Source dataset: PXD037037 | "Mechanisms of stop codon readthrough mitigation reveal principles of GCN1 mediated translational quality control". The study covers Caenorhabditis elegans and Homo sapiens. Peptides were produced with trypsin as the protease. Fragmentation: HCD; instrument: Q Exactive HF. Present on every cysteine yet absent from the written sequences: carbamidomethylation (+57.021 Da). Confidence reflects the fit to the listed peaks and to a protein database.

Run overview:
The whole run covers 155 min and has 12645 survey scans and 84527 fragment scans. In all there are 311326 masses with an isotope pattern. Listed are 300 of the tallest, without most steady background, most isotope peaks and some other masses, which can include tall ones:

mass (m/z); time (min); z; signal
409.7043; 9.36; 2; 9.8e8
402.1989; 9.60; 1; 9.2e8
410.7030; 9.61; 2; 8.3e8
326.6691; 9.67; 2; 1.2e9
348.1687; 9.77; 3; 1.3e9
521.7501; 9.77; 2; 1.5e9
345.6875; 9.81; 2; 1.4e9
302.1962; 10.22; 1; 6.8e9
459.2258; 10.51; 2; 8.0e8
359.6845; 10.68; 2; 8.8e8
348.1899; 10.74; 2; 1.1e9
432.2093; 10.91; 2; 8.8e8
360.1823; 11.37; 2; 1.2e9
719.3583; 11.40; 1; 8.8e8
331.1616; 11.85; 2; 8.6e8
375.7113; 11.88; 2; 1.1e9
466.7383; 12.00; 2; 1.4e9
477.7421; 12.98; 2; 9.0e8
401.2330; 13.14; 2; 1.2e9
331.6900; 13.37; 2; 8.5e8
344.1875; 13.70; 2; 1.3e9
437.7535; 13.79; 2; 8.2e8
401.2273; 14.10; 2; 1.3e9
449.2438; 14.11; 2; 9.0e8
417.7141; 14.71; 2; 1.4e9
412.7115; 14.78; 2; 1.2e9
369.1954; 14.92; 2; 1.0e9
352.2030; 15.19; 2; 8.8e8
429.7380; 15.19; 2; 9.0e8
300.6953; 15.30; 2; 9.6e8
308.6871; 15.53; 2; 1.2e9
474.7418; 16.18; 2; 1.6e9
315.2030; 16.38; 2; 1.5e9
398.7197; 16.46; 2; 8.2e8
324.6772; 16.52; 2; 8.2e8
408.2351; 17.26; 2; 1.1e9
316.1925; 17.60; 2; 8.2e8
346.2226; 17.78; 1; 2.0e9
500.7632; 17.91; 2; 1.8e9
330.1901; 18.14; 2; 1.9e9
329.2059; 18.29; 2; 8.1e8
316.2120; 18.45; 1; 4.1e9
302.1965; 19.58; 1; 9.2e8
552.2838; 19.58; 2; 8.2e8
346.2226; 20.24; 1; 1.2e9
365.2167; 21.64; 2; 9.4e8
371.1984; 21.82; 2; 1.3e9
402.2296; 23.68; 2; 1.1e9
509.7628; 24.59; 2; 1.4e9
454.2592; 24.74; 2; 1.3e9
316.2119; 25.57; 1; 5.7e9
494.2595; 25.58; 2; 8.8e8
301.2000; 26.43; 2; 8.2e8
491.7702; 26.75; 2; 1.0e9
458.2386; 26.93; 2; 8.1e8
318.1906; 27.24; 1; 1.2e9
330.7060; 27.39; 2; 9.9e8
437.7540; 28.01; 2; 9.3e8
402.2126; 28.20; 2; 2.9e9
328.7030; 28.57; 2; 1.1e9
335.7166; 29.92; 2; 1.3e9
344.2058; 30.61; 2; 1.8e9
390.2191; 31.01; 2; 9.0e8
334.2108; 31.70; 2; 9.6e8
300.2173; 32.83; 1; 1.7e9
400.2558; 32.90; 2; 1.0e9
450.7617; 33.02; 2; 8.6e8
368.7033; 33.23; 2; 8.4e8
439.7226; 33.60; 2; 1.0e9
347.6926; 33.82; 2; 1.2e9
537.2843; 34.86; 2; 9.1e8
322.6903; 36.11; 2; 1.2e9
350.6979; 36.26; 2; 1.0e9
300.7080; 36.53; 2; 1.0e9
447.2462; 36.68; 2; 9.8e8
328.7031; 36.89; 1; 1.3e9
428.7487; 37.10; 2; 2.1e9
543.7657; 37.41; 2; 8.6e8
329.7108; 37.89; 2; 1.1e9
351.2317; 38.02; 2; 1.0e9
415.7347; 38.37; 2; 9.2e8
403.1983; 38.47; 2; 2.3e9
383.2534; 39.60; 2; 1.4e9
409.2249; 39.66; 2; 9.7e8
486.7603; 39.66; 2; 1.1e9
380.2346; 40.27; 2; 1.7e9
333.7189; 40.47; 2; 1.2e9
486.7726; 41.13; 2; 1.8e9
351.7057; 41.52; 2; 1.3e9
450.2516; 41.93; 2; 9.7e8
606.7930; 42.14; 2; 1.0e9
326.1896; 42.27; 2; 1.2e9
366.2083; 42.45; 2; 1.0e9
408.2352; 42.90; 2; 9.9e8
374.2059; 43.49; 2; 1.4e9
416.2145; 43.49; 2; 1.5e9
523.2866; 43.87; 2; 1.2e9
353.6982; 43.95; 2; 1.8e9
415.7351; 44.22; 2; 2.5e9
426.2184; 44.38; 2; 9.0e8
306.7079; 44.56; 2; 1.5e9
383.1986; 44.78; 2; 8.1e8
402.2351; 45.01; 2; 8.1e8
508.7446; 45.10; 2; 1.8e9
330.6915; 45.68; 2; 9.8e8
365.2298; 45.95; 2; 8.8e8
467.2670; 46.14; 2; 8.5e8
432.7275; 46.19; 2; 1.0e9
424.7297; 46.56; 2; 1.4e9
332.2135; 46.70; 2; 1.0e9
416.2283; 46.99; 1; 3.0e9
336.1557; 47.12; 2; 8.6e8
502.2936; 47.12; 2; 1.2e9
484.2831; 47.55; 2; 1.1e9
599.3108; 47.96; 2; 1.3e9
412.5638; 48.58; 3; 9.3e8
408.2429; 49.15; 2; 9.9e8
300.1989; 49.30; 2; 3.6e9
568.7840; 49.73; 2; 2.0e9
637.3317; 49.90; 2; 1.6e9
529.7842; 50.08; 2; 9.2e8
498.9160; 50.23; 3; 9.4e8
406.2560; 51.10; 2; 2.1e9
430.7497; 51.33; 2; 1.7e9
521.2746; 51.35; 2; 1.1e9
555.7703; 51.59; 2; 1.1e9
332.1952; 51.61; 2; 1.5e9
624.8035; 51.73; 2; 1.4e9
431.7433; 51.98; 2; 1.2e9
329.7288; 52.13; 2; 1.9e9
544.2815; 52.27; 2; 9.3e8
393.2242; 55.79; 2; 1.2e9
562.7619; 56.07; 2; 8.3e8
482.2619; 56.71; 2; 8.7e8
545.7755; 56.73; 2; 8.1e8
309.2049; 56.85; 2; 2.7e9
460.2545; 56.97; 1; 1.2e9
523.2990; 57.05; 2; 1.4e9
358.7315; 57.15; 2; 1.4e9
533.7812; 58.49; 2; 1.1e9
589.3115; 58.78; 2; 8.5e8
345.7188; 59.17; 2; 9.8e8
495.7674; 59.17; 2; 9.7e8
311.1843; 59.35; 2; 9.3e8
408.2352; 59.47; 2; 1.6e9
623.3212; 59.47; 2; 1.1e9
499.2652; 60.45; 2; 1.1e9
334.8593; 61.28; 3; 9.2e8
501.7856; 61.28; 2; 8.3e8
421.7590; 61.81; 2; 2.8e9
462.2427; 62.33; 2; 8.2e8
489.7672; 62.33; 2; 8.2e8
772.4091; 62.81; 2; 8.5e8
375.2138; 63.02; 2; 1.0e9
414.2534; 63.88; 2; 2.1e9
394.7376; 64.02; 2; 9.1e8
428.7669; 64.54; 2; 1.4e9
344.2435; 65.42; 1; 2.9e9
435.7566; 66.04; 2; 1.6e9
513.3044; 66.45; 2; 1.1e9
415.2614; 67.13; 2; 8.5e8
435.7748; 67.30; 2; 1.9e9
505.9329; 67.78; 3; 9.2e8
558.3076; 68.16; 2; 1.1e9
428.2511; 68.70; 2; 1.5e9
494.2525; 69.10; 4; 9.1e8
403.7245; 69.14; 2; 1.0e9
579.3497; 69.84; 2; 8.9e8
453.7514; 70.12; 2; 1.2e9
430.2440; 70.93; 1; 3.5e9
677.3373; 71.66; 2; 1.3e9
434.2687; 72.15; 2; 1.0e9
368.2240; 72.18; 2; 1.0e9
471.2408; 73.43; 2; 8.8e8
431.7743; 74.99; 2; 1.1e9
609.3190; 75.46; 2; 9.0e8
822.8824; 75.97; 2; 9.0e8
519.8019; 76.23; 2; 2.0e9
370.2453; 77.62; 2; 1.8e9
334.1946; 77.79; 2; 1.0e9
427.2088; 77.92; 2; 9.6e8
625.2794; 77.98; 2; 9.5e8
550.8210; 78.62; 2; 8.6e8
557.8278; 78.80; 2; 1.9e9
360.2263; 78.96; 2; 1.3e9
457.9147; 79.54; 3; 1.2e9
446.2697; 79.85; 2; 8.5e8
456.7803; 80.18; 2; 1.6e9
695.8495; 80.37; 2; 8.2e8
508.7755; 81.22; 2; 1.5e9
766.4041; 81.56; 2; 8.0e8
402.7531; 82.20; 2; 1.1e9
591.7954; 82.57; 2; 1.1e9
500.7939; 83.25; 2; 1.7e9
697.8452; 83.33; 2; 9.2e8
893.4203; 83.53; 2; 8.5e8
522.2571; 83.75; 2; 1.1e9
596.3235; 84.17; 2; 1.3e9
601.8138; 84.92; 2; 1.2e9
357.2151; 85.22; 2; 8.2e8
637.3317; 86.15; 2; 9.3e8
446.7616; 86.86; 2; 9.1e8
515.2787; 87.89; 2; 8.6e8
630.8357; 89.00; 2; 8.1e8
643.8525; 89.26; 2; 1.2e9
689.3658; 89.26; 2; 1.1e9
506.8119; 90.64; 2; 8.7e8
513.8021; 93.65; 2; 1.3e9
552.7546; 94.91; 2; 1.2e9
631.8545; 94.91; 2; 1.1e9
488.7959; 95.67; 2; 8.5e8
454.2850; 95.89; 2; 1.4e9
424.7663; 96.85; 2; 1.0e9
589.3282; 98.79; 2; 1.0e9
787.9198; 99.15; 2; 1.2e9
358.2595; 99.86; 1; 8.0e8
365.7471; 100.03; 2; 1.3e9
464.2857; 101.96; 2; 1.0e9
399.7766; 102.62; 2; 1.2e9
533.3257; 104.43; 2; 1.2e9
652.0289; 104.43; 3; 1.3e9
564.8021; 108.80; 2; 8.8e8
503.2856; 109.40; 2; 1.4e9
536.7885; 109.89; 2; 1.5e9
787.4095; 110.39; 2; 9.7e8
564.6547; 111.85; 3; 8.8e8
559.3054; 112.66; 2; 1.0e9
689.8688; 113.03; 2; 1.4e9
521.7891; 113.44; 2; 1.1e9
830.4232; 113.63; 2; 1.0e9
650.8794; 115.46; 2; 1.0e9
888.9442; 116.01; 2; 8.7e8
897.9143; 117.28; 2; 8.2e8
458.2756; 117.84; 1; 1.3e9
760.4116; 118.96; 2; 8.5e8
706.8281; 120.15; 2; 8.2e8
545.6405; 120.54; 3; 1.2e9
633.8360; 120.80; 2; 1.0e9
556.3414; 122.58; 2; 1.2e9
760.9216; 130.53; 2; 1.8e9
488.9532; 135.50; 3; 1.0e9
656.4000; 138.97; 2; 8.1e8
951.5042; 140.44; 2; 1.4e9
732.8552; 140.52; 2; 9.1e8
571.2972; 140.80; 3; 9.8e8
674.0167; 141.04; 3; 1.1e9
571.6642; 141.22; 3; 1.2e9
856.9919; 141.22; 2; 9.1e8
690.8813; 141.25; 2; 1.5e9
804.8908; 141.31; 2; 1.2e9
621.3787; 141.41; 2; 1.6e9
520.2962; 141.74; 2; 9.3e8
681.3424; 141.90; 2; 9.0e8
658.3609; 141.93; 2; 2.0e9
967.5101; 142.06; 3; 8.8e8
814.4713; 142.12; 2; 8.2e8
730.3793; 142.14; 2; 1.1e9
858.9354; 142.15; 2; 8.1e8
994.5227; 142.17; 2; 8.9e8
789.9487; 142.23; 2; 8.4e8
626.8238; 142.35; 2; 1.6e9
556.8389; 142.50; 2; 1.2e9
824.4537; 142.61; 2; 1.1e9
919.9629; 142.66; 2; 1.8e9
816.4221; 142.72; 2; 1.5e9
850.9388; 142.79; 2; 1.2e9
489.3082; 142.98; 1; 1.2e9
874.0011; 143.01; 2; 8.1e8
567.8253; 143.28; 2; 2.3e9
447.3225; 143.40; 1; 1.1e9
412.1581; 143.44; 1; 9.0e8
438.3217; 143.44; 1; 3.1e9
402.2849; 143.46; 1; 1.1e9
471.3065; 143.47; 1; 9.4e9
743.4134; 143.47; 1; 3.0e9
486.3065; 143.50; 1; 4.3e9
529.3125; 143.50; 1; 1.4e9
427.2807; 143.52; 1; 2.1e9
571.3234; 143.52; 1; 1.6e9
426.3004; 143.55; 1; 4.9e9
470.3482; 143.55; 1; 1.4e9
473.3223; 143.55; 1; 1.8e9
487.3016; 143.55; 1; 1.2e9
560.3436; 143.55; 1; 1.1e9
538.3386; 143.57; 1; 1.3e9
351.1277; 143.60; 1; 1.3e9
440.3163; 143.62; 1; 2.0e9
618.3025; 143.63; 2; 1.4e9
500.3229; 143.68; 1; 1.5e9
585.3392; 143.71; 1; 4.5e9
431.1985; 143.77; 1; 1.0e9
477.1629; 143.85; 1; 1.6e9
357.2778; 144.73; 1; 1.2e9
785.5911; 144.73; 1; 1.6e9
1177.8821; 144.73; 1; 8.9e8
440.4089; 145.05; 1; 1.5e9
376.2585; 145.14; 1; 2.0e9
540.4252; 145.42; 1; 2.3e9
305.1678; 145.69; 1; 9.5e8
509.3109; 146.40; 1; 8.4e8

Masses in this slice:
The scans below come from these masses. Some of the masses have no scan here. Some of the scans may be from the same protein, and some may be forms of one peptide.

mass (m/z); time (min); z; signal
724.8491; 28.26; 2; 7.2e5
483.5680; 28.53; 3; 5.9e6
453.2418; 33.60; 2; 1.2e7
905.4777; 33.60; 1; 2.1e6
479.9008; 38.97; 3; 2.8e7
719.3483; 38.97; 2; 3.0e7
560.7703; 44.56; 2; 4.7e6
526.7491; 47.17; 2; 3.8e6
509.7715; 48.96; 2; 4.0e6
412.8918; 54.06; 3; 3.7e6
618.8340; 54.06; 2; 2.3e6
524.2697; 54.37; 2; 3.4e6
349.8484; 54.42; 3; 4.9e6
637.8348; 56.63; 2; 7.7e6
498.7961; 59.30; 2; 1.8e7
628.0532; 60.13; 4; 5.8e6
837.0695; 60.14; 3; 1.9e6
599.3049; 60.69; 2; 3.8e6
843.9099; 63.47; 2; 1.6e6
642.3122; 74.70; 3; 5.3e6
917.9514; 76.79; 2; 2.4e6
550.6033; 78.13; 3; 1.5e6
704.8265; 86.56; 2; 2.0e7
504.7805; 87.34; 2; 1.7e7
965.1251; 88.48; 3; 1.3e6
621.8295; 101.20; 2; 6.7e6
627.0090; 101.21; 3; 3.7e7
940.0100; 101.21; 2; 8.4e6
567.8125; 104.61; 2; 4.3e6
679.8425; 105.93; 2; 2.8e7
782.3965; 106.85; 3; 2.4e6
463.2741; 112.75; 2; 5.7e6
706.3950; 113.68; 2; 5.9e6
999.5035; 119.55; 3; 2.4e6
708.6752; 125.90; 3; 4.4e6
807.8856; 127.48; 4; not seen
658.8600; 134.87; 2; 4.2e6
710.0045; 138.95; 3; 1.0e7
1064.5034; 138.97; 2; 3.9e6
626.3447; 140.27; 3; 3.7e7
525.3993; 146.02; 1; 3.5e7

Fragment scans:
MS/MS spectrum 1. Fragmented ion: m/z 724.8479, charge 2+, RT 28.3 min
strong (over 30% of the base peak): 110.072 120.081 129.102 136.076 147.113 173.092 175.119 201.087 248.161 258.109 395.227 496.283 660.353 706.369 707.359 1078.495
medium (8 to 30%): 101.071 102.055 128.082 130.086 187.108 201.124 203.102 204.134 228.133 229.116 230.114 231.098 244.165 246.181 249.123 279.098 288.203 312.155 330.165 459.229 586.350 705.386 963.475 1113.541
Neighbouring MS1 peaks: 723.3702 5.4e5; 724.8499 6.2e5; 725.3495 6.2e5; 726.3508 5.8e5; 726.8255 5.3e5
Top hit: AEGLDEEATETRK
Assignment confidence: 0.99
Lower-ranked matches: n/a
From: Cell division cycle 5-like protein (cdc-5l, G5EFC4)
Fragment ions:
- 102.055: immonium E
- 129.102: y1-H2O
- 130.086: y1-NH3
- 147.113: y1
- 173.092: a2
- 201.087: b2
- 230.114: a3
- 258.109: b3
- 705.386: y6
- 963.475: y8
- 1078.495: y9

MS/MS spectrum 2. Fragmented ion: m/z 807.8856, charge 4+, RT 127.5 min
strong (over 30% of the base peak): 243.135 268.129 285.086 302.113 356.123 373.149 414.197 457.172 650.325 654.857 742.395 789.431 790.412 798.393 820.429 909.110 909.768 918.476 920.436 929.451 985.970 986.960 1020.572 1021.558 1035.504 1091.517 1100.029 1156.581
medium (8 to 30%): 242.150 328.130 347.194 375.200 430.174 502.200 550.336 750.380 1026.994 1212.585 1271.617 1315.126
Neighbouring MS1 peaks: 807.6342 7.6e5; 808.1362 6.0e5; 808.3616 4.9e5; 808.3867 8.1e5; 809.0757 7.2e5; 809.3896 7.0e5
Top hit: WDAEPSTQLEVNEEDAGRIEHGIGAFGGNK picked at isotope +2
Assignment confidence: 0.90
Lower-ranked matches: n/a
From: Tetraspanin (tsp-8, Q19983)
Fragment ions:
- 242.150: internal QL
- 243.135: internal LE
- 302.113: b2
- 373.149: b3
- 375.200: y4
- 414.197: internal PSTQ
- 502.200: b4
- 650.325: y7
- 742.395: y15++
- 820.429: y9
- 909.110: y26+++
- 920.436: y18-NH3++
- 985.970: y19++
- 1026.994: y20-NH3++
- 1035.504: y20++
- 1091.517: y21-NH3++
- 1100.029: y21++
- 1156.581: y22++

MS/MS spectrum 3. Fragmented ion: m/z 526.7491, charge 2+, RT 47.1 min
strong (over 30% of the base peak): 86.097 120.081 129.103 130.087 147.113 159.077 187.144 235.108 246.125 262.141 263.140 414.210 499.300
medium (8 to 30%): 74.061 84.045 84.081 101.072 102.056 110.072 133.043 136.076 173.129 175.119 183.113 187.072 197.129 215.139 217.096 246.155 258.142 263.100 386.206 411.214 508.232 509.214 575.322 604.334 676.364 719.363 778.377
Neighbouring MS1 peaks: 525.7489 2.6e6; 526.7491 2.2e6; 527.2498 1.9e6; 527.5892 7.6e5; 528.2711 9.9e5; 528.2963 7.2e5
Top hit: DAFDTVQEK
Assignment confidence: 0.98
Lower-ranked matches: n/a
From: Tetraspanin (tsp-8, Q19983)
Fragment ions:
- 74.061: immonium T
- 84.045: immonium E-H2O
- 84.081: immonium K-NH3
- 101.072: immonium Q
- 102.056: immonium E
- 120.081: immonium F
- 129.103: y1-H2O
- 130.087: y1-NH3
- 147.113: y1
- 159.077: a2
- 187.072: b2
- 258.142: y2-H2O
- 386.206: y3-H2O
- 604.334: y5
- 719.363: y6

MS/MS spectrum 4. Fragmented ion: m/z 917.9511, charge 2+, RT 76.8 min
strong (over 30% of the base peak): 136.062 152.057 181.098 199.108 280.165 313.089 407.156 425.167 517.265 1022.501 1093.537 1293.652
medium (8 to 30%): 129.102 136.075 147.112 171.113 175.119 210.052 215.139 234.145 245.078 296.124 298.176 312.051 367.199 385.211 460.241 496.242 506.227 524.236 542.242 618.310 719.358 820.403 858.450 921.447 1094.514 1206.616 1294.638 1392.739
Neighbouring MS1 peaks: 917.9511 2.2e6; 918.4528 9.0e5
Top hit: EDPTVSIATTTTTGPESK
Assignment confidence: 0.99
Lower-ranked matches: n/a
From: WSN domain-containing protein (CELE_W03F11.4, O01777)
Fragment ions:
- 129.102: y1-H2O
- 147.112: y1
- 171.113: internal PT-CO
- 181.098: internal PT-H2O
- 199.108: internal PT
- 234.145: y2
- 245.078: b2
- 280.165: internal PTV-H2O
- 298.176: internal PTV
- 385.211: internal PTVS
- 425.167: b4-H2O
- 460.241: y4
- 517.265: y5
- 524.236: b5-H2O
- 542.242: b5
- 618.310: y6
- 719.358: y7
- 820.403: y8
- 921.447: y9
- 1022.501: y10
- 1093.537: y11
- 1206.616: y12
- 1293.652: y13
- 1392.739: y14

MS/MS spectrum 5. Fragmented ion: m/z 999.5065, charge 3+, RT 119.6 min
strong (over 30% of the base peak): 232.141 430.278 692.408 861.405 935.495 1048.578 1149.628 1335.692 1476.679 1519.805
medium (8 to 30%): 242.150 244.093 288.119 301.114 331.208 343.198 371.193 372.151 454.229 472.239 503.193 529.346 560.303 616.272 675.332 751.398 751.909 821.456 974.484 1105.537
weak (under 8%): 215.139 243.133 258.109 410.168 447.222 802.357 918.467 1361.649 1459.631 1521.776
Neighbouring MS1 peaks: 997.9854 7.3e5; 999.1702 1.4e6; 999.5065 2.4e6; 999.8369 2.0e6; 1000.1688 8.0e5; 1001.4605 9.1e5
Top hit: none found

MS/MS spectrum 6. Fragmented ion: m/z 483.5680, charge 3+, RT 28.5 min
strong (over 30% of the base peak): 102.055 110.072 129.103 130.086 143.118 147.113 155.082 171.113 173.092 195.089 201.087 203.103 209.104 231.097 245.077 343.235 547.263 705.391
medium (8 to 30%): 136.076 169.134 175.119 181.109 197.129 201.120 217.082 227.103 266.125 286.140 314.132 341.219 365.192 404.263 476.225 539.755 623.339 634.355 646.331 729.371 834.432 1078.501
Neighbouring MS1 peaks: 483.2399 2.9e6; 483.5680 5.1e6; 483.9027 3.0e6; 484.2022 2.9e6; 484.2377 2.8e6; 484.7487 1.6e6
The same neutral mass as scan 1, at another charge and at about the same time. Shared peaks include that scan's b2, y1, y6 and y9.
Top hit: AEGLDEEATETRK
Assignment confidence: 0.99
Lower-ranked matches: n/a
From: Cell division cycle 5-like protein (cdc-5l, G5EFC4)
Fragment ions:
- 102.055: immonium E
- 129.103: y1-H2O
- 130.086: y1-NH3
- 147.113: y1
- 173.092: a2
- 201.087: b2
- 286.140: internal GLD
- 404.263: y3
- 539.755: y9++
- 634.355: y5
- 705.391: y6
- 834.432: y7
- 1078.501: y9

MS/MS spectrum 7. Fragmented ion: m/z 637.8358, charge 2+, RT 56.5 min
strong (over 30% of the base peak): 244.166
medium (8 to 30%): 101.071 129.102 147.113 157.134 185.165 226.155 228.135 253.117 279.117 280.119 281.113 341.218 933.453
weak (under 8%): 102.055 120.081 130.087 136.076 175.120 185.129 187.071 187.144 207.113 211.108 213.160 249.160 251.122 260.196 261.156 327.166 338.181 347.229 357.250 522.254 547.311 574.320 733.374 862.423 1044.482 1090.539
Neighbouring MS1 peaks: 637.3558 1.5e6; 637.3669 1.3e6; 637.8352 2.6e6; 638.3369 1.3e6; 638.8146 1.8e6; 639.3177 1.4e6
Top hit: ALSSENVAEINK
Assignment confidence: 0.90
Lower-ranked matches: n/a
From: WSN domain-containing protein (CELE_W03F11.4, O01777)
Fragment ions:
- 102.055: immonium E
- 129.102: y1-H2O
- 130.087: y1-NH3
- 147.113: y1
- 157.134: a2
- 185.129: b2
- 244.166: a3
- 261.156: y2
- 574.320: y5
- 1090.539: y10

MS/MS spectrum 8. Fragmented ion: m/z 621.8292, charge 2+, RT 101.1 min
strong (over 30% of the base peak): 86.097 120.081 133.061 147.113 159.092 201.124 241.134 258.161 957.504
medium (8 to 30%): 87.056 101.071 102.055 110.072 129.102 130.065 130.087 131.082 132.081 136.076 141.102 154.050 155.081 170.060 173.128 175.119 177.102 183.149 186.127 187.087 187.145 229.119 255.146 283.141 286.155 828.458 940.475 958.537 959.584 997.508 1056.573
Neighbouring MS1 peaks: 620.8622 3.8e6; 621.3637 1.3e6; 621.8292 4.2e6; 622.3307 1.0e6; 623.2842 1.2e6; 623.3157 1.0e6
Top hit: WVEIRPDTLN
Assignment confidence: 0.99
Lower-ranked matches: n/a
From: glutathione transferase (gst-27, Q9NAB3)
Fragment ions:
- 86.097: immonium L/I
- 87.056: immonium N
- 102.055: immonium E
- 133.061: y1
- 159.092: immonium W
- 229.119: y2-NH3
- 258.161: a2
- 286.155: b2
- 828.458: y7
- 940.475: y8-NH3
- 957.504: y8
- 997.508: b8
- 1056.573: y9

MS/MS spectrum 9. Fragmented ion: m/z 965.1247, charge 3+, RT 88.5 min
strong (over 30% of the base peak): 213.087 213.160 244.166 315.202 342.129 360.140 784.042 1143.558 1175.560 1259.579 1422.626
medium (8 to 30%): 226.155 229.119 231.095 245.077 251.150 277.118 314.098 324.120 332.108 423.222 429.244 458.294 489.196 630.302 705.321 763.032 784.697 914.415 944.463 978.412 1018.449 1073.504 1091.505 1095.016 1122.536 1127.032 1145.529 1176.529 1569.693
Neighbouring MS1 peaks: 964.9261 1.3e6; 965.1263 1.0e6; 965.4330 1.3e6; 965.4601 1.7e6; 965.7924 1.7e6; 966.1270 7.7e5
Top hit: IVEDSPPVELQSENQHLGTDM[Oxidation]ENPAK
Assignment confidence: 0.85
Lower-ranked matches: something else 0.15
From: DNA-directed RNA polymerase II subunit RPB2 (rpb-2, Q10578)
Fragment ions:
- 213.160: b2
- 314.098: internal EDS-H2O
- 315.202: y3
- 332.108: internal EDS
- 423.222: internal PPVE
- 429.244: y4
- 705.321: y6
- 914.415: y9-CH4SO
- 978.412: y9
- 1073.504: y10-H2O
- 1091.505: y10
- 1095.016: b20++
- 1127.032: y20++
- 1143.558: y21-CH4SO++
- 1175.560: y21++

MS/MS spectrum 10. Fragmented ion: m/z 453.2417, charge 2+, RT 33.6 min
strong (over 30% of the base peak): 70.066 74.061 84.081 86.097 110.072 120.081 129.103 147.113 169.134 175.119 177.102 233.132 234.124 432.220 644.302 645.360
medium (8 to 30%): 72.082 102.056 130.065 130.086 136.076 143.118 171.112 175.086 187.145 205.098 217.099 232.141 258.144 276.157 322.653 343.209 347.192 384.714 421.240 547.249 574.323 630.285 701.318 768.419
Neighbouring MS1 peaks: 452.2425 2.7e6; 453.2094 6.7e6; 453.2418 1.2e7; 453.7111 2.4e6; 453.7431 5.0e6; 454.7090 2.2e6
Top hit: M[Oxidation]IAGGLAEK
Assignment confidence: 0.99
Lower-ranked matches: n/a
From: ABC transporter domain-containing protein (abcf-2, G5EFG4)
Fragment ions:
- 84.081: immonium K-NH3
- 86.097: immonium L/I
- 102.056: immonium E
- 129.103: y1-H2O
- 130.086: y1-NH3
- 147.113: y1
- 233.132: a2
- 258.144: y2-H2O
- 276.157: y2
- 347.192: y3
- 574.323: y6
- 645.360: y7

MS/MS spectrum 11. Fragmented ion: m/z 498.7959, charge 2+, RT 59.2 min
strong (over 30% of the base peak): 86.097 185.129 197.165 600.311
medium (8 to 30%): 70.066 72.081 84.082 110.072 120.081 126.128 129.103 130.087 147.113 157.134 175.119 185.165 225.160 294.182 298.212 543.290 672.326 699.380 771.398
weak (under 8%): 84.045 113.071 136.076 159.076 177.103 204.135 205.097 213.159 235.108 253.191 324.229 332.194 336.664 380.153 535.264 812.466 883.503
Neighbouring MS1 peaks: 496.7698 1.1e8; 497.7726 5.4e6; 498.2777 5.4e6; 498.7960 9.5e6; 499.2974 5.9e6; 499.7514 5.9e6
Top hit: IALVGPNGAGK
Assignment confidence: 0.99
Lower-ranked matches: n/a
From: ABC transporter domain-containing protein (abcf-2, G5EFG4)
Fragment ions:
- 70.066: immonium P
- 72.081: immonium V
- 84.082: immonium K-NH3
- 86.097: immonium L/I
- 129.103: y1-H2O
- 130.087: y1-NH3
- 147.113: y1
- 157.134: a2
- 185.129: b2
- 185.165: internal LV-CO
- 204.135: y2
- 213.159: internal LV
- 298.212: b3
- 332.194: y4
- 543.290: y6
- 600.311: y7
- 699.380: y8
- 812.466: y9
- 883.503: y10

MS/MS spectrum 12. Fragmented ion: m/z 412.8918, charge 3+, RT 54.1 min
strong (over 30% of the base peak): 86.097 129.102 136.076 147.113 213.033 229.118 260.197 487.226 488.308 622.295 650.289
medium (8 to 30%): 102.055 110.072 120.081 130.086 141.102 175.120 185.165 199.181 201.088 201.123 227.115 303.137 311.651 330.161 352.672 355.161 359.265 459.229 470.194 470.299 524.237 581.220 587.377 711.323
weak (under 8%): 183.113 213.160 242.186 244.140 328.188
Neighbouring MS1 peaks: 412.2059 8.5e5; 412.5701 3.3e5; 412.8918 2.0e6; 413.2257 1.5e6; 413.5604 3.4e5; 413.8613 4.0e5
Top hit: SRENYVEVLK
Assignment confidence: 0.99
Lower-ranked matches: n/a
From: 26S rRNA (cytosine-C(5))-methyltransferase nsun-1 (nsun-1, Q9TYV5)
Fragment ions:
- 86.097: immonium L/I
- 102.055: immonium E
- 129.102: y1-H2O
- 130.086: y1-NH3
- 136.076: immonium Y
- 147.113: y1
- 185.165: internal VL-CO
- 201.123: internal VE-CO
- 213.160: internal VL
- 227.115: b2-NH3
- 229.118: internal VE
- 242.186: y2-H2O
- 244.140: b2
- 260.197: y2
- 328.188: internal VEV
- 359.265: y3
- 459.229: a4
- 470.299: y4-H2O
- 487.226: b4
- 488.308: y4
- 587.377: y5
- 622.295: a5
- 650.289: b5

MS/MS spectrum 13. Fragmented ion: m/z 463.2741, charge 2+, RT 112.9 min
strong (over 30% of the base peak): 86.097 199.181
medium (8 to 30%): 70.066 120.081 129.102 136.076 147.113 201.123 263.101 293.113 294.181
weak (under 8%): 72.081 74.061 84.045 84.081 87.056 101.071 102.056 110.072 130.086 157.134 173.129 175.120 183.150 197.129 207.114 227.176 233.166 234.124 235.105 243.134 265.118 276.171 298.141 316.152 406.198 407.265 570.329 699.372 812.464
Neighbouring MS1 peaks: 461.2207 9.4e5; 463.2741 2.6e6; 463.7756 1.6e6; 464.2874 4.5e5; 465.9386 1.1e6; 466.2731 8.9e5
Top hit: IEYLLFK
Assignment confidence: 0.98
Lower-ranked matches: n/a
From: Nuclear hormone receptor family member nhr-154 (nhr-154, O01931)
Fragment ions:
- 84.045: immonium E-H2O
- 84.081: immonium K-NH3
- 86.097: immonium L/I
- 102.056: immonium E
- 120.081: immonium F
- 129.102: y1-H2O
- 130.086: y1-NH3
- 136.076: immonium Y
- 147.113: y1
- 199.181: internal LL-CO
- 227.176: internal LL
- 243.134: b2
- 265.118: internal EY-CO
- 276.171: y2-H2O
- 293.113: internal EY
- 294.181: y2
- 406.198: b3
- 407.265: y3

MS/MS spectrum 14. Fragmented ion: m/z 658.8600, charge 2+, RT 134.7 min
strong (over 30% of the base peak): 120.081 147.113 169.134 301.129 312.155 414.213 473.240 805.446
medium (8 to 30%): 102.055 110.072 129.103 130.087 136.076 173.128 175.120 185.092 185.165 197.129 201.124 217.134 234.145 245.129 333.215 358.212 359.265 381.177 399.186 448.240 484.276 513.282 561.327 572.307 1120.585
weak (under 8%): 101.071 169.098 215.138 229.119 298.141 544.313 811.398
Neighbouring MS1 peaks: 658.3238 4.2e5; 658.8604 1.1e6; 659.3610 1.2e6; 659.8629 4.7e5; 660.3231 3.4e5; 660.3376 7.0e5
Top hit: PVDSLPFIDVSK
Assignment confidence: 0.99
Lower-ranked matches: n/a
From: Alpha-1,2-mannosyltransferase algn-9 (algn-9, P54002)
Fragment ions:
- 120.081: immonium F
- 129.103: y1-H2O
- 130.087: y1-NH3
- 147.113: y1
- 169.134: a2
- 173.128: internal SL-CO
- 197.129: b2
- 201.124: internal SL
- 217.134: internal PF-CO
- 229.119: internal ID
- 234.145: y2
- 245.129: internal PF
- 312.155: b3
- 333.215: y3
- 358.212: internal LPF
- 381.177: b4-H2O
- 399.186: b4
- 448.240: y4
- 473.240: internal PFID
- 561.327: y5
- 572.307: internal PFIDV
- 805.446: y7
- 1120.585: y10

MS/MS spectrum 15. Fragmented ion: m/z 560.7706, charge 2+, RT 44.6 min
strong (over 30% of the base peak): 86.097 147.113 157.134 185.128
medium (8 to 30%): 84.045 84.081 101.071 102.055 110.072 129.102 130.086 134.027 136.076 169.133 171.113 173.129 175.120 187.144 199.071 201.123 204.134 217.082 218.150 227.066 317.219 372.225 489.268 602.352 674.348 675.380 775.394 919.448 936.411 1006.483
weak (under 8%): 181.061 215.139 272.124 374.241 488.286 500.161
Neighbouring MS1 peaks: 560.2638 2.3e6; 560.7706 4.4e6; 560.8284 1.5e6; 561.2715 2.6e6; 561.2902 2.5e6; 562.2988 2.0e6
Top hit: EDGDTLGDVAK picked at isotope +1
Assignment confidence: 0.90
Lower-ranked matches: n/a
From: FACT complex subunit ssrp1-B (hmg-3, O01683)
Fragment ions:
- 84.045: immonium E-H2O
- 84.081: immonium K-NH3
- 86.097: immonium L/I
- 102.055: a1
- 129.102: y1-H2O
- 130.086: y1-NH3
- 147.113: y1
- 201.123: y2-NH3
- 217.082: a2
- 218.150: y2
- 227.066: b2-H2O
- 272.124: internal GDV
- 317.219: y3
- 489.268: y5
- 500.161: b5-H2O
- 602.352: y6

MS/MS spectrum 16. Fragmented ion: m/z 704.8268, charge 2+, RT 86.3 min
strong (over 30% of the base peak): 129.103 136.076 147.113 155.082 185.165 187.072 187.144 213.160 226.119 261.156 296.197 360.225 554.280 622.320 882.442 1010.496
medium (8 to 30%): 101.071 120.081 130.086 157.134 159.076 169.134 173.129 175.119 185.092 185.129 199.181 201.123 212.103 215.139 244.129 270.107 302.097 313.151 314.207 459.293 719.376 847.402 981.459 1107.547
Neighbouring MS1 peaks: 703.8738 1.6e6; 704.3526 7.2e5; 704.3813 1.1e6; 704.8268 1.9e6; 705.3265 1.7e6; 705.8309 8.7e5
Top hit: ADDPGAYMEVVNK
Assignment confidence: 0.99
Lower-ranked matches: n/a
From: Probable clathrin heavy chain 1 (chc-1, P34574)
Fragment ions:
- 129.103: y1-H2O
- 130.086: y1-NH3
- 136.076: immonium Y
- 147.113: y1
- 159.076: a2
- 187.072: b2
- 226.119: internal PGA
- 244.129: y2-NH3
- 261.156: y2
- 270.107: internal DPG
- 302.097: b3
- 360.225: y3
- 459.293: y4
- 554.280: y10++
- 719.376: y6
- 882.442: y7
- 1010.496: y9
- 1107.547: y10

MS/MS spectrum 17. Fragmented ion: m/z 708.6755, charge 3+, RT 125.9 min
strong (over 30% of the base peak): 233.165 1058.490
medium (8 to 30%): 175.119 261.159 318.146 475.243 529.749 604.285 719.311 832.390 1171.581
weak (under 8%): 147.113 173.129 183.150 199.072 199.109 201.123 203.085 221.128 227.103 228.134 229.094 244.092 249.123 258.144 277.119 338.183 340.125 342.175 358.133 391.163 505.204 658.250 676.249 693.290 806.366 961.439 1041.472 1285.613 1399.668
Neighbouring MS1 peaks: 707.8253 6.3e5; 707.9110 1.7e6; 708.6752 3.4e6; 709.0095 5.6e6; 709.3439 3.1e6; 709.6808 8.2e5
Top hit: FISTFENNLPEIDEHYR
Assignment confidence: 0.99
Lower-ranked matches: n/a
From: WSN domain-containing protein (CELE_W03F11.4, O01777)
Fragment ions:
- 173.129: internal IS-CO
- 175.119: y1
- 199.109: internal PE-CO
- 201.123: internal IS
- 221.128: internal TF-CO
- 227.103: internal PE
- 228.134: internal NL
- 229.094: internal NN
- 233.165: a2
- 244.092: internal EN
- 249.123: internal TF
- 261.159: b2
- 277.119: internal FE
- 338.183: y2
- 340.125: internal ENN-H2O
- 342.175: internal NNL
- 358.133: internal ENN
- 391.163: internal FEN
- 475.243: y3
- 505.204: internal FENN
- 529.749: y8++
- 604.285: y4
- 719.311: y5
- 832.390: y6
- 961.439: y7
- 1041.472: y8-NH3
- 1058.490: y8
- 1171.581: y9
- 1285.613: y10
- 1399.668: y11

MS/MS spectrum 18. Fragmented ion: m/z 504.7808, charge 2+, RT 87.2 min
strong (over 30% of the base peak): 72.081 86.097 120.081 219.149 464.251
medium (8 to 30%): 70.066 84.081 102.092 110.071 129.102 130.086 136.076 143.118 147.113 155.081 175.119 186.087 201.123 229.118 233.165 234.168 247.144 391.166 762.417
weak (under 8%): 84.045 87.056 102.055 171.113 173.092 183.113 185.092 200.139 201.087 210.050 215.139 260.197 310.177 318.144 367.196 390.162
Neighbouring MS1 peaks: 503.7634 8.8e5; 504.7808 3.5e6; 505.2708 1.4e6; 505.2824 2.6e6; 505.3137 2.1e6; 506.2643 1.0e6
Top hit: FVANIPGYK
Assignment confidence: 0.99
Lower-ranked matches: n/a
From: Proteasome subunit beta type-2 (pbs-4, P91477)
Fragment ions:
- 70.066: immonium P
- 72.081: immonium V
- 84.081: immonium K-NH3
- 86.097: immonium L/I
- 87.056: immonium N
- 120.081: immonium F
- 129.102: y1-H2O
- 130.086: y1-NH3
- 136.076: immonium Y
- 143.118: internal VA-CO
- 147.113: y1
- 155.081: internal PG
- 171.113: internal VA
- 186.087: internal AN
- 219.149: a2
- 247.144: b2
- 310.177: y2
- 318.144: internal PGY
- 367.196: y3
- 464.251: y4
- 762.417: y7

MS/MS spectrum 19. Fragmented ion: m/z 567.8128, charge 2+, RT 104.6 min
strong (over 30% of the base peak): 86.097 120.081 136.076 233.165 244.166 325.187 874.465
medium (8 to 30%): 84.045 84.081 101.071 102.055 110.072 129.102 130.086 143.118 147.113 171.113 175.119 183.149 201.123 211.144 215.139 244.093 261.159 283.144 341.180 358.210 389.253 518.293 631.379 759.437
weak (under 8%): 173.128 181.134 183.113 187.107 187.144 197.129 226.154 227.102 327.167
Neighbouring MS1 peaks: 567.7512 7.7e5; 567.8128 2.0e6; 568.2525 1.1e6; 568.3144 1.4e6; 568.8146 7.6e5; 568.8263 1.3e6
Top hit: FIDQLETLR
Assignment confidence: 0.99
Lower-ranked matches: n/a
From: Cns1/TTC4 wheel domain-containing protein (ttc-4, Q09974)
Fragment ions:
- 84.045: immonium E-H2O
- 86.097: immonium L/I
- 101.071: immonium Q
- 102.055: immonium E
- 120.081: immonium F
- 175.119: y1
- 187.144: internal TL-CO
- 197.129: internal TL-H2O
- 215.139: internal TL
- 233.165: a2
- 244.093: internal DQ
- 261.159: b2
- 389.253: y3
- 518.293: y4
- 631.379: y5
- 759.437: y6
- 874.465: y7

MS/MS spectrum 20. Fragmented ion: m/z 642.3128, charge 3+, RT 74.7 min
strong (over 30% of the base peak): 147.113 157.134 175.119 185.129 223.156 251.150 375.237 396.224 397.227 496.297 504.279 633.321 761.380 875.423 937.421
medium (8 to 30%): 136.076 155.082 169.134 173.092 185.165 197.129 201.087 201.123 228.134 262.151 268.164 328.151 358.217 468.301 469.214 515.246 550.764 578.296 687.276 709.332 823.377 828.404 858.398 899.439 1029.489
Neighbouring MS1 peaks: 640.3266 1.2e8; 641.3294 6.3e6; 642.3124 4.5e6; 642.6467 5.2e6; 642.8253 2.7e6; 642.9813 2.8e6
Top hit: HIPTEMNNLNQEEISR
Assignment confidence: 0.99
Lower-ranked matches: n/a
From: Alpha-1,2-mannosyltransferase algn-9 (algn-9, P54002)
Fragment ions:
- 175.119: y1
- 201.123: internal IS
- 223.156: a2
- 228.134: internal NL
- 251.150: b2
- 262.151: y2
- 328.151: internal PTE
- 375.237: y3
- 469.214: b8++
- 504.279: y4
- 578.296: b5
- 633.321: y5
- 687.276: internal PTEMNN
- 709.332: b6
- 761.380: y6
- 823.377: b7
- 858.398: y7-NH3
- 875.423: y7
- 937.421: b8

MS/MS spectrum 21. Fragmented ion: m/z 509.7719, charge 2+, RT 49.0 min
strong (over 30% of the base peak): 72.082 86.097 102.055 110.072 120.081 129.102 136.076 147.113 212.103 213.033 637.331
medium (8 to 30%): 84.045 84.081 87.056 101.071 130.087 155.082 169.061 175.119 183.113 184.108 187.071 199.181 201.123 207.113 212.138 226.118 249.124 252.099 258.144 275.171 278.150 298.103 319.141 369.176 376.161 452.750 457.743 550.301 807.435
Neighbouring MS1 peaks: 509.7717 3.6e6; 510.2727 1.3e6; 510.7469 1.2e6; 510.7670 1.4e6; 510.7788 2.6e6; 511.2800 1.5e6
Top hit: NPGISFQQK
Assignment confidence: 0.99
Lower-ranked matches: n/a
From: SXP/RAL-2 family protein Ani s 5-like cation-binding domain-containing protein (srlf-31, Q23614)
Fragment ions:
- 84.045: immonium Q-NH3
- 84.081: immonium K-NH3
- 86.097: immonium L/I
- 87.056: a1
- 101.071: immonium Q
- 120.081: immonium F
- 129.102: y1-H2O
- 130.087: y1-NH3
- 147.113: y1
- 155.082: internal PG
- 183.113: internal IS-H2O
- 184.108: a2
- 201.123: internal IS
- 212.103: b2
- 252.099: b3-NH3
- 258.144: y2-NH3
- 275.171: y2
- 452.750: y8++
- 550.301: y4
- 637.331: y5
- 807.435: y7

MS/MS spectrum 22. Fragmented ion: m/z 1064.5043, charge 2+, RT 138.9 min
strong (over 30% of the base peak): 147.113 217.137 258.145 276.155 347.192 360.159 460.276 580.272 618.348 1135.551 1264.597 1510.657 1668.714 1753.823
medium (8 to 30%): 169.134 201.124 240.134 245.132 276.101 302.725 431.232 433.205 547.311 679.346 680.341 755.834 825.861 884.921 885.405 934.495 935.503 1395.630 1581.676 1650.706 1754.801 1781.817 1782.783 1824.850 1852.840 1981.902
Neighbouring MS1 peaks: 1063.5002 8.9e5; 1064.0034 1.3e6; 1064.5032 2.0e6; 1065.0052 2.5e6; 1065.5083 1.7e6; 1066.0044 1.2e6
Top hit: LMDVYERLDEMDASLAEK
Assignment confidence: 0.99
Lower-ranked matches: n/a
From: ABC transporter domain-containing protein (abcf-2, G5EFG4)
Fragment ions:
- 147.113: y1
- 201.124: internal SL
- 217.137: a2
- 245.132: b2
- 258.145: y2-H2O
- 276.155: y2
- 347.192: y3
- 360.159: b3
- 460.276: y4
- 547.311: y5
- 618.348: y6
- 680.341: y12-H2O++
- 755.834: b12++
- 825.861: b14-H2O++
- 884.921: y15++
- 1135.551: b9
- 1264.597: b10
- 1395.630: b11
- 1510.657: b12
- 1581.676: b13
- 1650.706: b14-H2O
- 1668.714: b14
- 1753.823: a15
- 1781.817: b15
- 1824.850: a16
- 1852.840: b16
- 1981.902: b17
Apparently also in the isolation window: GM[Oxidation]AM[Oxidation]NLDVDNVGVVVFGNDK, charge 2, m/z 1063.50; its peaks: b3 276.101, y4 433.205, y5 580.272, y6 679.346, y9 934.495

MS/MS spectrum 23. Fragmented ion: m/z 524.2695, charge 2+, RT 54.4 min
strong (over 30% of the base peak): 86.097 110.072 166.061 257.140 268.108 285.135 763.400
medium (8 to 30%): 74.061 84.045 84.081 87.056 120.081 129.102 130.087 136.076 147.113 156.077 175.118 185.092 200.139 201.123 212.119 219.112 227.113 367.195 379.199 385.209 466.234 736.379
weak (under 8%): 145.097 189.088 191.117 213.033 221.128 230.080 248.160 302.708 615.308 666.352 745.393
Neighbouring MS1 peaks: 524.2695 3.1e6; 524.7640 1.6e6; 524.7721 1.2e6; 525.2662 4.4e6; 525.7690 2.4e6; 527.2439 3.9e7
Top hit: FHPSLSMTK
Assignment confidence: 0.99
Lower-ranked matches: n/a
From: 26S rRNA (cytosine-C(5))-methyltransferase nsun-1 (nsun-1, Q9TYV5)
Fragment ions:
- 74.061: immonium T
- 84.081: immonium K-NH3
- 86.097: immonium L/I
- 110.072: immonium H
- 120.081: immonium F
- 129.102: y1-H2O
- 130.087: y1-NH3
- 147.113: y1
- 185.092: internal PS
- 201.123: internal SL
- 248.160: y2
- 257.140: a2
- 285.135: b2
- 379.199: y3
- 385.209: internal PSLS
- 466.234: y4
- 666.352: y6
- 745.393: y7-H2O
- 763.400: y7

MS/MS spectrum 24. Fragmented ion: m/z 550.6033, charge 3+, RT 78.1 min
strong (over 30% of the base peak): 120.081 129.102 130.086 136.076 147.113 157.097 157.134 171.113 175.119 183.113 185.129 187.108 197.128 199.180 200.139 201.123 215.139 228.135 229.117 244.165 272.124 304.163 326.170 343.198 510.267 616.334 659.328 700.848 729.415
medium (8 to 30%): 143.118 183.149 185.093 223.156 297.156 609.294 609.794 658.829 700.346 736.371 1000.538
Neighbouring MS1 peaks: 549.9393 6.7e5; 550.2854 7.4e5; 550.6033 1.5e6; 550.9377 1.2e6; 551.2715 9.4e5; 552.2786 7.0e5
Top hit: EVLNSPAQWDPEHK
Assignment confidence: 0.60
Lower-ranked matches: something else 0.40
From: Cns1/TTC4 wheel domain-containing protein (ttc-4, Q09974), if the peptide is right
Fragment ions:
- 129.102: y1-H2O
- 130.086: y1-NH3
- 147.113: y1
- 201.123: a2
- 229.117: b2
- 510.267: y4

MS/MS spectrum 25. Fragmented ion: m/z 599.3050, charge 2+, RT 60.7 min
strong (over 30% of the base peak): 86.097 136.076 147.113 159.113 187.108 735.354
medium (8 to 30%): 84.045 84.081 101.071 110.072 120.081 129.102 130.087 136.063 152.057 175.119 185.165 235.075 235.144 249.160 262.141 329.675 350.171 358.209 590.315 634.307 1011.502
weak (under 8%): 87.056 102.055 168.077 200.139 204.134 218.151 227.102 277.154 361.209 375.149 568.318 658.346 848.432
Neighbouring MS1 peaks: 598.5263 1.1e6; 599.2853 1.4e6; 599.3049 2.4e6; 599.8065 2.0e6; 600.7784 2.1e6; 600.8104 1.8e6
Top hit: SVYITGTDVDK
Assignment confidence: 0.99
Lower-ranked matches: n/a
From: FACT complex subunit ssrp1-B (hmg-3, O01683)
Fragment ions:
- 84.081: immonium K-NH3
- 86.097: immonium L/I
- 129.102: y1-H2O
- 130.087: y1-NH3
- 136.076: immonium Y
- 147.113: y1
- 159.113: a2
- 187.108: b2
- 249.160: internal YI-CO
- 262.141: y2
- 277.154: internal YI
- 350.171: b3
- 361.209: y3
- 375.149: internal TGTD
- 634.307: y6
- 735.354: y7
- 848.432: y8
- 1011.502: y9

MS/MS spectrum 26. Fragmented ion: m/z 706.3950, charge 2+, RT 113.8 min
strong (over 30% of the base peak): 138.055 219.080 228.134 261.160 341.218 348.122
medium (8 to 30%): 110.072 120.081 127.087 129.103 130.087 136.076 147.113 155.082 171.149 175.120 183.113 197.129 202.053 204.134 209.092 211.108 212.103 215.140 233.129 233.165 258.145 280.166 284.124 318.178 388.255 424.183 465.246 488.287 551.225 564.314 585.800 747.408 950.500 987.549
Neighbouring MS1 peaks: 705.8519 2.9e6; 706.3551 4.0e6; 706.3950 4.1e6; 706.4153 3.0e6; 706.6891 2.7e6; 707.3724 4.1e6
Top hit: EPVVSNALDVIQK
Assignment confidence: 0.90
Lower-ranked matches: n/a
From: WSN domain-containing protein (CELE_W03F11.4, O01777)
Fragment ions:
- 129.103: y1-H2O
- 130.087: y1-NH3
- 147.113: y1
- 209.092: b2-H2O
- 258.145: y2-NH3
- 388.255: y3
- 987.549: y9

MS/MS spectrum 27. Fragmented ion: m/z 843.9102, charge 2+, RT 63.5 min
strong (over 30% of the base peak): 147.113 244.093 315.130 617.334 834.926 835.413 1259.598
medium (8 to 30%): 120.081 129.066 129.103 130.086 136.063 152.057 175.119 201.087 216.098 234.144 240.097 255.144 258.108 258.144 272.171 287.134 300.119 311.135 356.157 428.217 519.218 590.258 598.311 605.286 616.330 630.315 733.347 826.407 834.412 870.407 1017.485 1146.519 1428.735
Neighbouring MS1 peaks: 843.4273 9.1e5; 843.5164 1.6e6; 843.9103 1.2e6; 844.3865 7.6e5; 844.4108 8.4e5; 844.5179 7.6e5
Top hit: NEAILEFHQNEQSK
Assignment confidence: 0.99
Lower-ranked matches: n/a
From: FACT complex subunit ssrp1-B (hmg-3, O01683)
Fragment ions:
- 120.081: immonium F
- 129.103: y1-H2O
- 130.086: y1-NH3
- 147.113: y1
- 201.087: internal EA
- 216.098: a2
- 234.144: y2
- 240.097: internal EQ-H2O
- 244.093: b2
- 258.108: internal EQ
- 287.134: a3
- 315.130: b3
- 428.217: b4
- 605.286: y5
- 733.347: y6
- 870.407: y7
- 1017.485: y8
- 1146.519: y9
- 1259.598: y10

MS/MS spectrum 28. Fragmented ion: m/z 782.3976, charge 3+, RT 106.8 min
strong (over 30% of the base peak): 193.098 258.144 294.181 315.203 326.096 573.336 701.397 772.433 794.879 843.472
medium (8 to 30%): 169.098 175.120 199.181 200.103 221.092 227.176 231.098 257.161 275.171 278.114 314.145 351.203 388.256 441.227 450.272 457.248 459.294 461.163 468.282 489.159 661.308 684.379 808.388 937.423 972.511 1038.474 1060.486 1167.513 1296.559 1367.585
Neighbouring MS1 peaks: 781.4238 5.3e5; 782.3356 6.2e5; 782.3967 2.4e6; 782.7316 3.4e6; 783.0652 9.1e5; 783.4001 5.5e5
Top hit: unassigned

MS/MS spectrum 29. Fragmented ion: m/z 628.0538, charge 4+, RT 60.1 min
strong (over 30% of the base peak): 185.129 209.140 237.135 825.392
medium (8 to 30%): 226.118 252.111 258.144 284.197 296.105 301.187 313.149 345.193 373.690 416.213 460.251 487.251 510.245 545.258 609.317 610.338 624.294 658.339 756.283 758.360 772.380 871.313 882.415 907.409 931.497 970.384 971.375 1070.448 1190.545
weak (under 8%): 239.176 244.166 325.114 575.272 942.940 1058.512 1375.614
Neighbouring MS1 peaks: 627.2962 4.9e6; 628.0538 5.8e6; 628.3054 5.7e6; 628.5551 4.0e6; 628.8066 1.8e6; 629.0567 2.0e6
Top hit: HVPAGFHNPSEDRYVVEDANQK
Assignment confidence: 0.90
Lower-ranked matches: n/a
From: Cell division cycle 5-like protein (cdc-5l, G5EFC4)
Fragment ions:
- 209.140: a2
- 226.118: internal PAG
- 237.135: b2
- 258.144: y2-NH3
- 373.690: b7++
- 460.251: y4
- 510.245: internal PAGFH
- 575.272: y5
- 609.317: b6
- 624.294: internal PAGFHN
- 758.360: y20+++
- 825.392: y14++
- 882.415: y15++

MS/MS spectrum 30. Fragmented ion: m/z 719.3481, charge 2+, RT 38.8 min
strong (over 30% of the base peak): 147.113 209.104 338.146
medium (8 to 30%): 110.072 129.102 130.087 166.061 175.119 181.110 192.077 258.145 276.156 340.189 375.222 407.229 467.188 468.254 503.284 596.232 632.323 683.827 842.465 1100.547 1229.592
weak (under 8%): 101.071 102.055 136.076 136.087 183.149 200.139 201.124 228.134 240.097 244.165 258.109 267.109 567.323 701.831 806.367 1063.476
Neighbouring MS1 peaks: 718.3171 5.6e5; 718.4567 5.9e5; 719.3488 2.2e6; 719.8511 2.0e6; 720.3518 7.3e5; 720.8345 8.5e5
Top hit: AHEEEPIEQVEK
Assignment confidence: 0.99
Lower-ranked matches: n/a
From: 26S rRNA (cytosine-C(5))-methyltransferase nsun-1 (nsun-1, Q9TYV5)
Fragment ions:
- 101.071: immonium Q
- 102.055: immonium E
- 110.072: immonium H
- 129.102: y1-H2O
- 130.087: y1-NH3
- 147.113: y1
- 181.110: a2
- 200.139: internal QV-CO
- 209.104: b2
- 228.134: internal QV
- 240.097: internal EQ-H2O
- 258.109: internal EQ
- 258.145: y2-H2O
- 267.109: internal HE
- 276.156: y2
- 338.146: b3
- 340.189: internal EPI
- 375.222: y3
- 467.188: b4
- 503.284: y4
- 596.232: b5
- 632.323: y5
- 683.827: y11++
- 806.367: b7
- 842.465: y7
- 1063.476: b9
- 1100.547: y9
- 1229.592: y10

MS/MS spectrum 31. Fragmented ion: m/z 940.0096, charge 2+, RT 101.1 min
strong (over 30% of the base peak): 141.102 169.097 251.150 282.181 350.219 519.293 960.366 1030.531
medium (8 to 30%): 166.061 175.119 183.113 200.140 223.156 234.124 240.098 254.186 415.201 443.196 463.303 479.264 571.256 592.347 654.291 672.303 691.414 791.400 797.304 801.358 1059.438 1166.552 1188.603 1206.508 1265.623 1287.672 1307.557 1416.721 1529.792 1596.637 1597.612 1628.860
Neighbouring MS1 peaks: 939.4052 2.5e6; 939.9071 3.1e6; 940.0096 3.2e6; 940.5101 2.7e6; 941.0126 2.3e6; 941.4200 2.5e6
Top hit: LHVIEVGTPAAGNTPFQK
Assignment confidence: 0.90
Lower-ranked matches: n/a
From: Probable clathrin heavy chain 1 (chc-1, P34574)
Fragment ions:
- 141.102: internal PA-CO
- 169.097: internal PA
- 223.156: a2
- 251.150: b2
- 350.219: b3
- 463.303: b4
- 479.264: internal HVIE
- 519.293: y4
- 592.347: b5
- 691.414: b6
- 791.400: y7
- 1030.531: y10
- 1188.603: y12
- 1287.672: y13
- 1416.721: y14
- 1529.792: y15
- 1628.860: y16

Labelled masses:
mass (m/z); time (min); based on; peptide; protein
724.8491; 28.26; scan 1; AEGLDEEATETRK; cdc-5l
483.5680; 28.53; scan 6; AEGLDEEATETRK; cdc-5l
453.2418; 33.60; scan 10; M[Oxidation]IAGGLAEK; abcf-2
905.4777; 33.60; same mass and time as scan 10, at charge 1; M[Oxidation]IAGGLAEK; abcf-2
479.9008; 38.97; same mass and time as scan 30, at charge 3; AHEEEPIEQVEK; nsun-1
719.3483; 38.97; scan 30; AHEEEPIEQVEK; nsun-1
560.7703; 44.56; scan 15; EDGDTLGDVAK picked at isotope +1; hmg-3
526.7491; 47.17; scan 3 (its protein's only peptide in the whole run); DAFDTVQEK; tsp-8 (rests on one peptide)
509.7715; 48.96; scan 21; NPGISFQQK; srlf-31
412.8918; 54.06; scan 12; SRENYVEVLK; nsun-1
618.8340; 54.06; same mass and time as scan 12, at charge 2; SRENYVEVLK; nsun-1
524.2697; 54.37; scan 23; FHPSLSMTK; nsun-1
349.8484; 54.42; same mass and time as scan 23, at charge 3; FHPSLSMTK; nsun-1
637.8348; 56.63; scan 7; ALSSENVAEINK; WSN domain-containing protein (O01777)
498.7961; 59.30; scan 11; IALVGPNGAGK; abcf-2
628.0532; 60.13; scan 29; HVPAGFHNPSEDRYVVEDANQK; cdc-5l
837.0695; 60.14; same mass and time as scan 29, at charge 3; HVPAGFHNPSEDRYVVEDANQK; cdc-5l
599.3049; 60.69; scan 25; SVYITGTDVDK; hmg-3
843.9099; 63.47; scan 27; NEAILEFHQNEQSK; hmg-3
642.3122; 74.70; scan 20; HIPTEMNNLNQEEISR; algn-9
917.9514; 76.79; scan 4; EDPTVSIATTTTTGPESK; WSN domain-containing protein (O01777)
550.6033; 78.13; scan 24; EVLNSPAQWDPEHK (uncertain); ttc-4, if the peptide is right
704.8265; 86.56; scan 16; ADDPGAYMEVVNK; chc-1
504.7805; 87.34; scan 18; FVANIPGYK; pbs-4
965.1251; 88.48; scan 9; IVEDSPPVELQSENQHLGTDM[Oxidation]ENPAK; rpb-2
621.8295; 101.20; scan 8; WVEIRPDTLN; gst-27
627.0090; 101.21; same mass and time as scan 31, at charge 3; LHVIEVGTPAAGNTPFQK; chc-1
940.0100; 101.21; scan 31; LHVIEVGTPAAGNTPFQK; chc-1
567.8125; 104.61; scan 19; FIDQLETLR; ttc-4
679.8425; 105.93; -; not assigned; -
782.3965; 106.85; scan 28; not assigned; -
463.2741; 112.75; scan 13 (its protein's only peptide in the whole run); IEYLLFK; nhr-154 (rests on one peptide)
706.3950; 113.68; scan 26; EPVVSNALDVIQK; WSN domain-containing protein (O01777)
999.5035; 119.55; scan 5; not assigned; -
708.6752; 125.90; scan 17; FISTFENNLPEIDEHYR; WSN domain-containing protein (O01777)
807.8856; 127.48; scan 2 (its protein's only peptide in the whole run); WDAEPSTQLEVNEEDAGRIEHGIGAFGGNK picked at isotope +2; tsp-8 (rests on one peptide)
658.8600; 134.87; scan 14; PVDSLPFIDVSK; algn-9
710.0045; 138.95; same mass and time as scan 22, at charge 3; LMDVYERLDEMDASLAEK; abcf-2
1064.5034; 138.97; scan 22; LMDVYERLDEMDASLAEK; abcf-2
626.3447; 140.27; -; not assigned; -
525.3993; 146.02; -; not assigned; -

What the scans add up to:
- Scans 1, 6 and 29: 2 peptides of Cell division cycle 5-like protein (cdc-5l, G5EFC4). These scans cover residues 111-123 and 221-242 of its 755 residues.
- Scans 2 and 3: 2 peptides of Tetraspanin (tsp-8, Q19983). These scans cover residues 138-146 and 163-192 of its 282 residues.
- Scans 4, 7, 17 and 26: 4 peptides of WSN domain-containing protein (CELE_W03F11.4, O01777). These scans cover residues 511-527, 547-559, 657-668 and 870-887 of its 1371 residues.
- Scans 10, 11 and 22: 3 peptides of ABC transporter domain-containing protein (abcf-2, G5EFG4). These scans cover residues 187-204, 364-372 and 424-434 of its 622 residues.
- Scans 12, 23 and 30: 3 peptides of 26S rRNA (cytosine-C(5))-methyltransferase nsun-1 (nsun-1, Q9TYV5). These scans cover residues 54-65, 182-191 and 481-489 of its 664 residues.
- Scans 14 and 20: 2 peptides of Alpha-1,2-mannosyltransferase algn-9 (algn-9, P54002). These scans cover residues 510-525 and 558-569 of its 603 residues.
- Scans 15, 25 and 27: 3 peptides of FACT complex subunit ssrp1-B (hmg-3, O01683). These scans cover residues 39-49, 143-156 and 581-591 of its 689 residues.
- Scans 16 and 31: 2 peptides of Probable clathrin heavy chain 1 (chc-1, P34574). These scans cover residues 226-243 and 1133-1145 of its 1681 residues.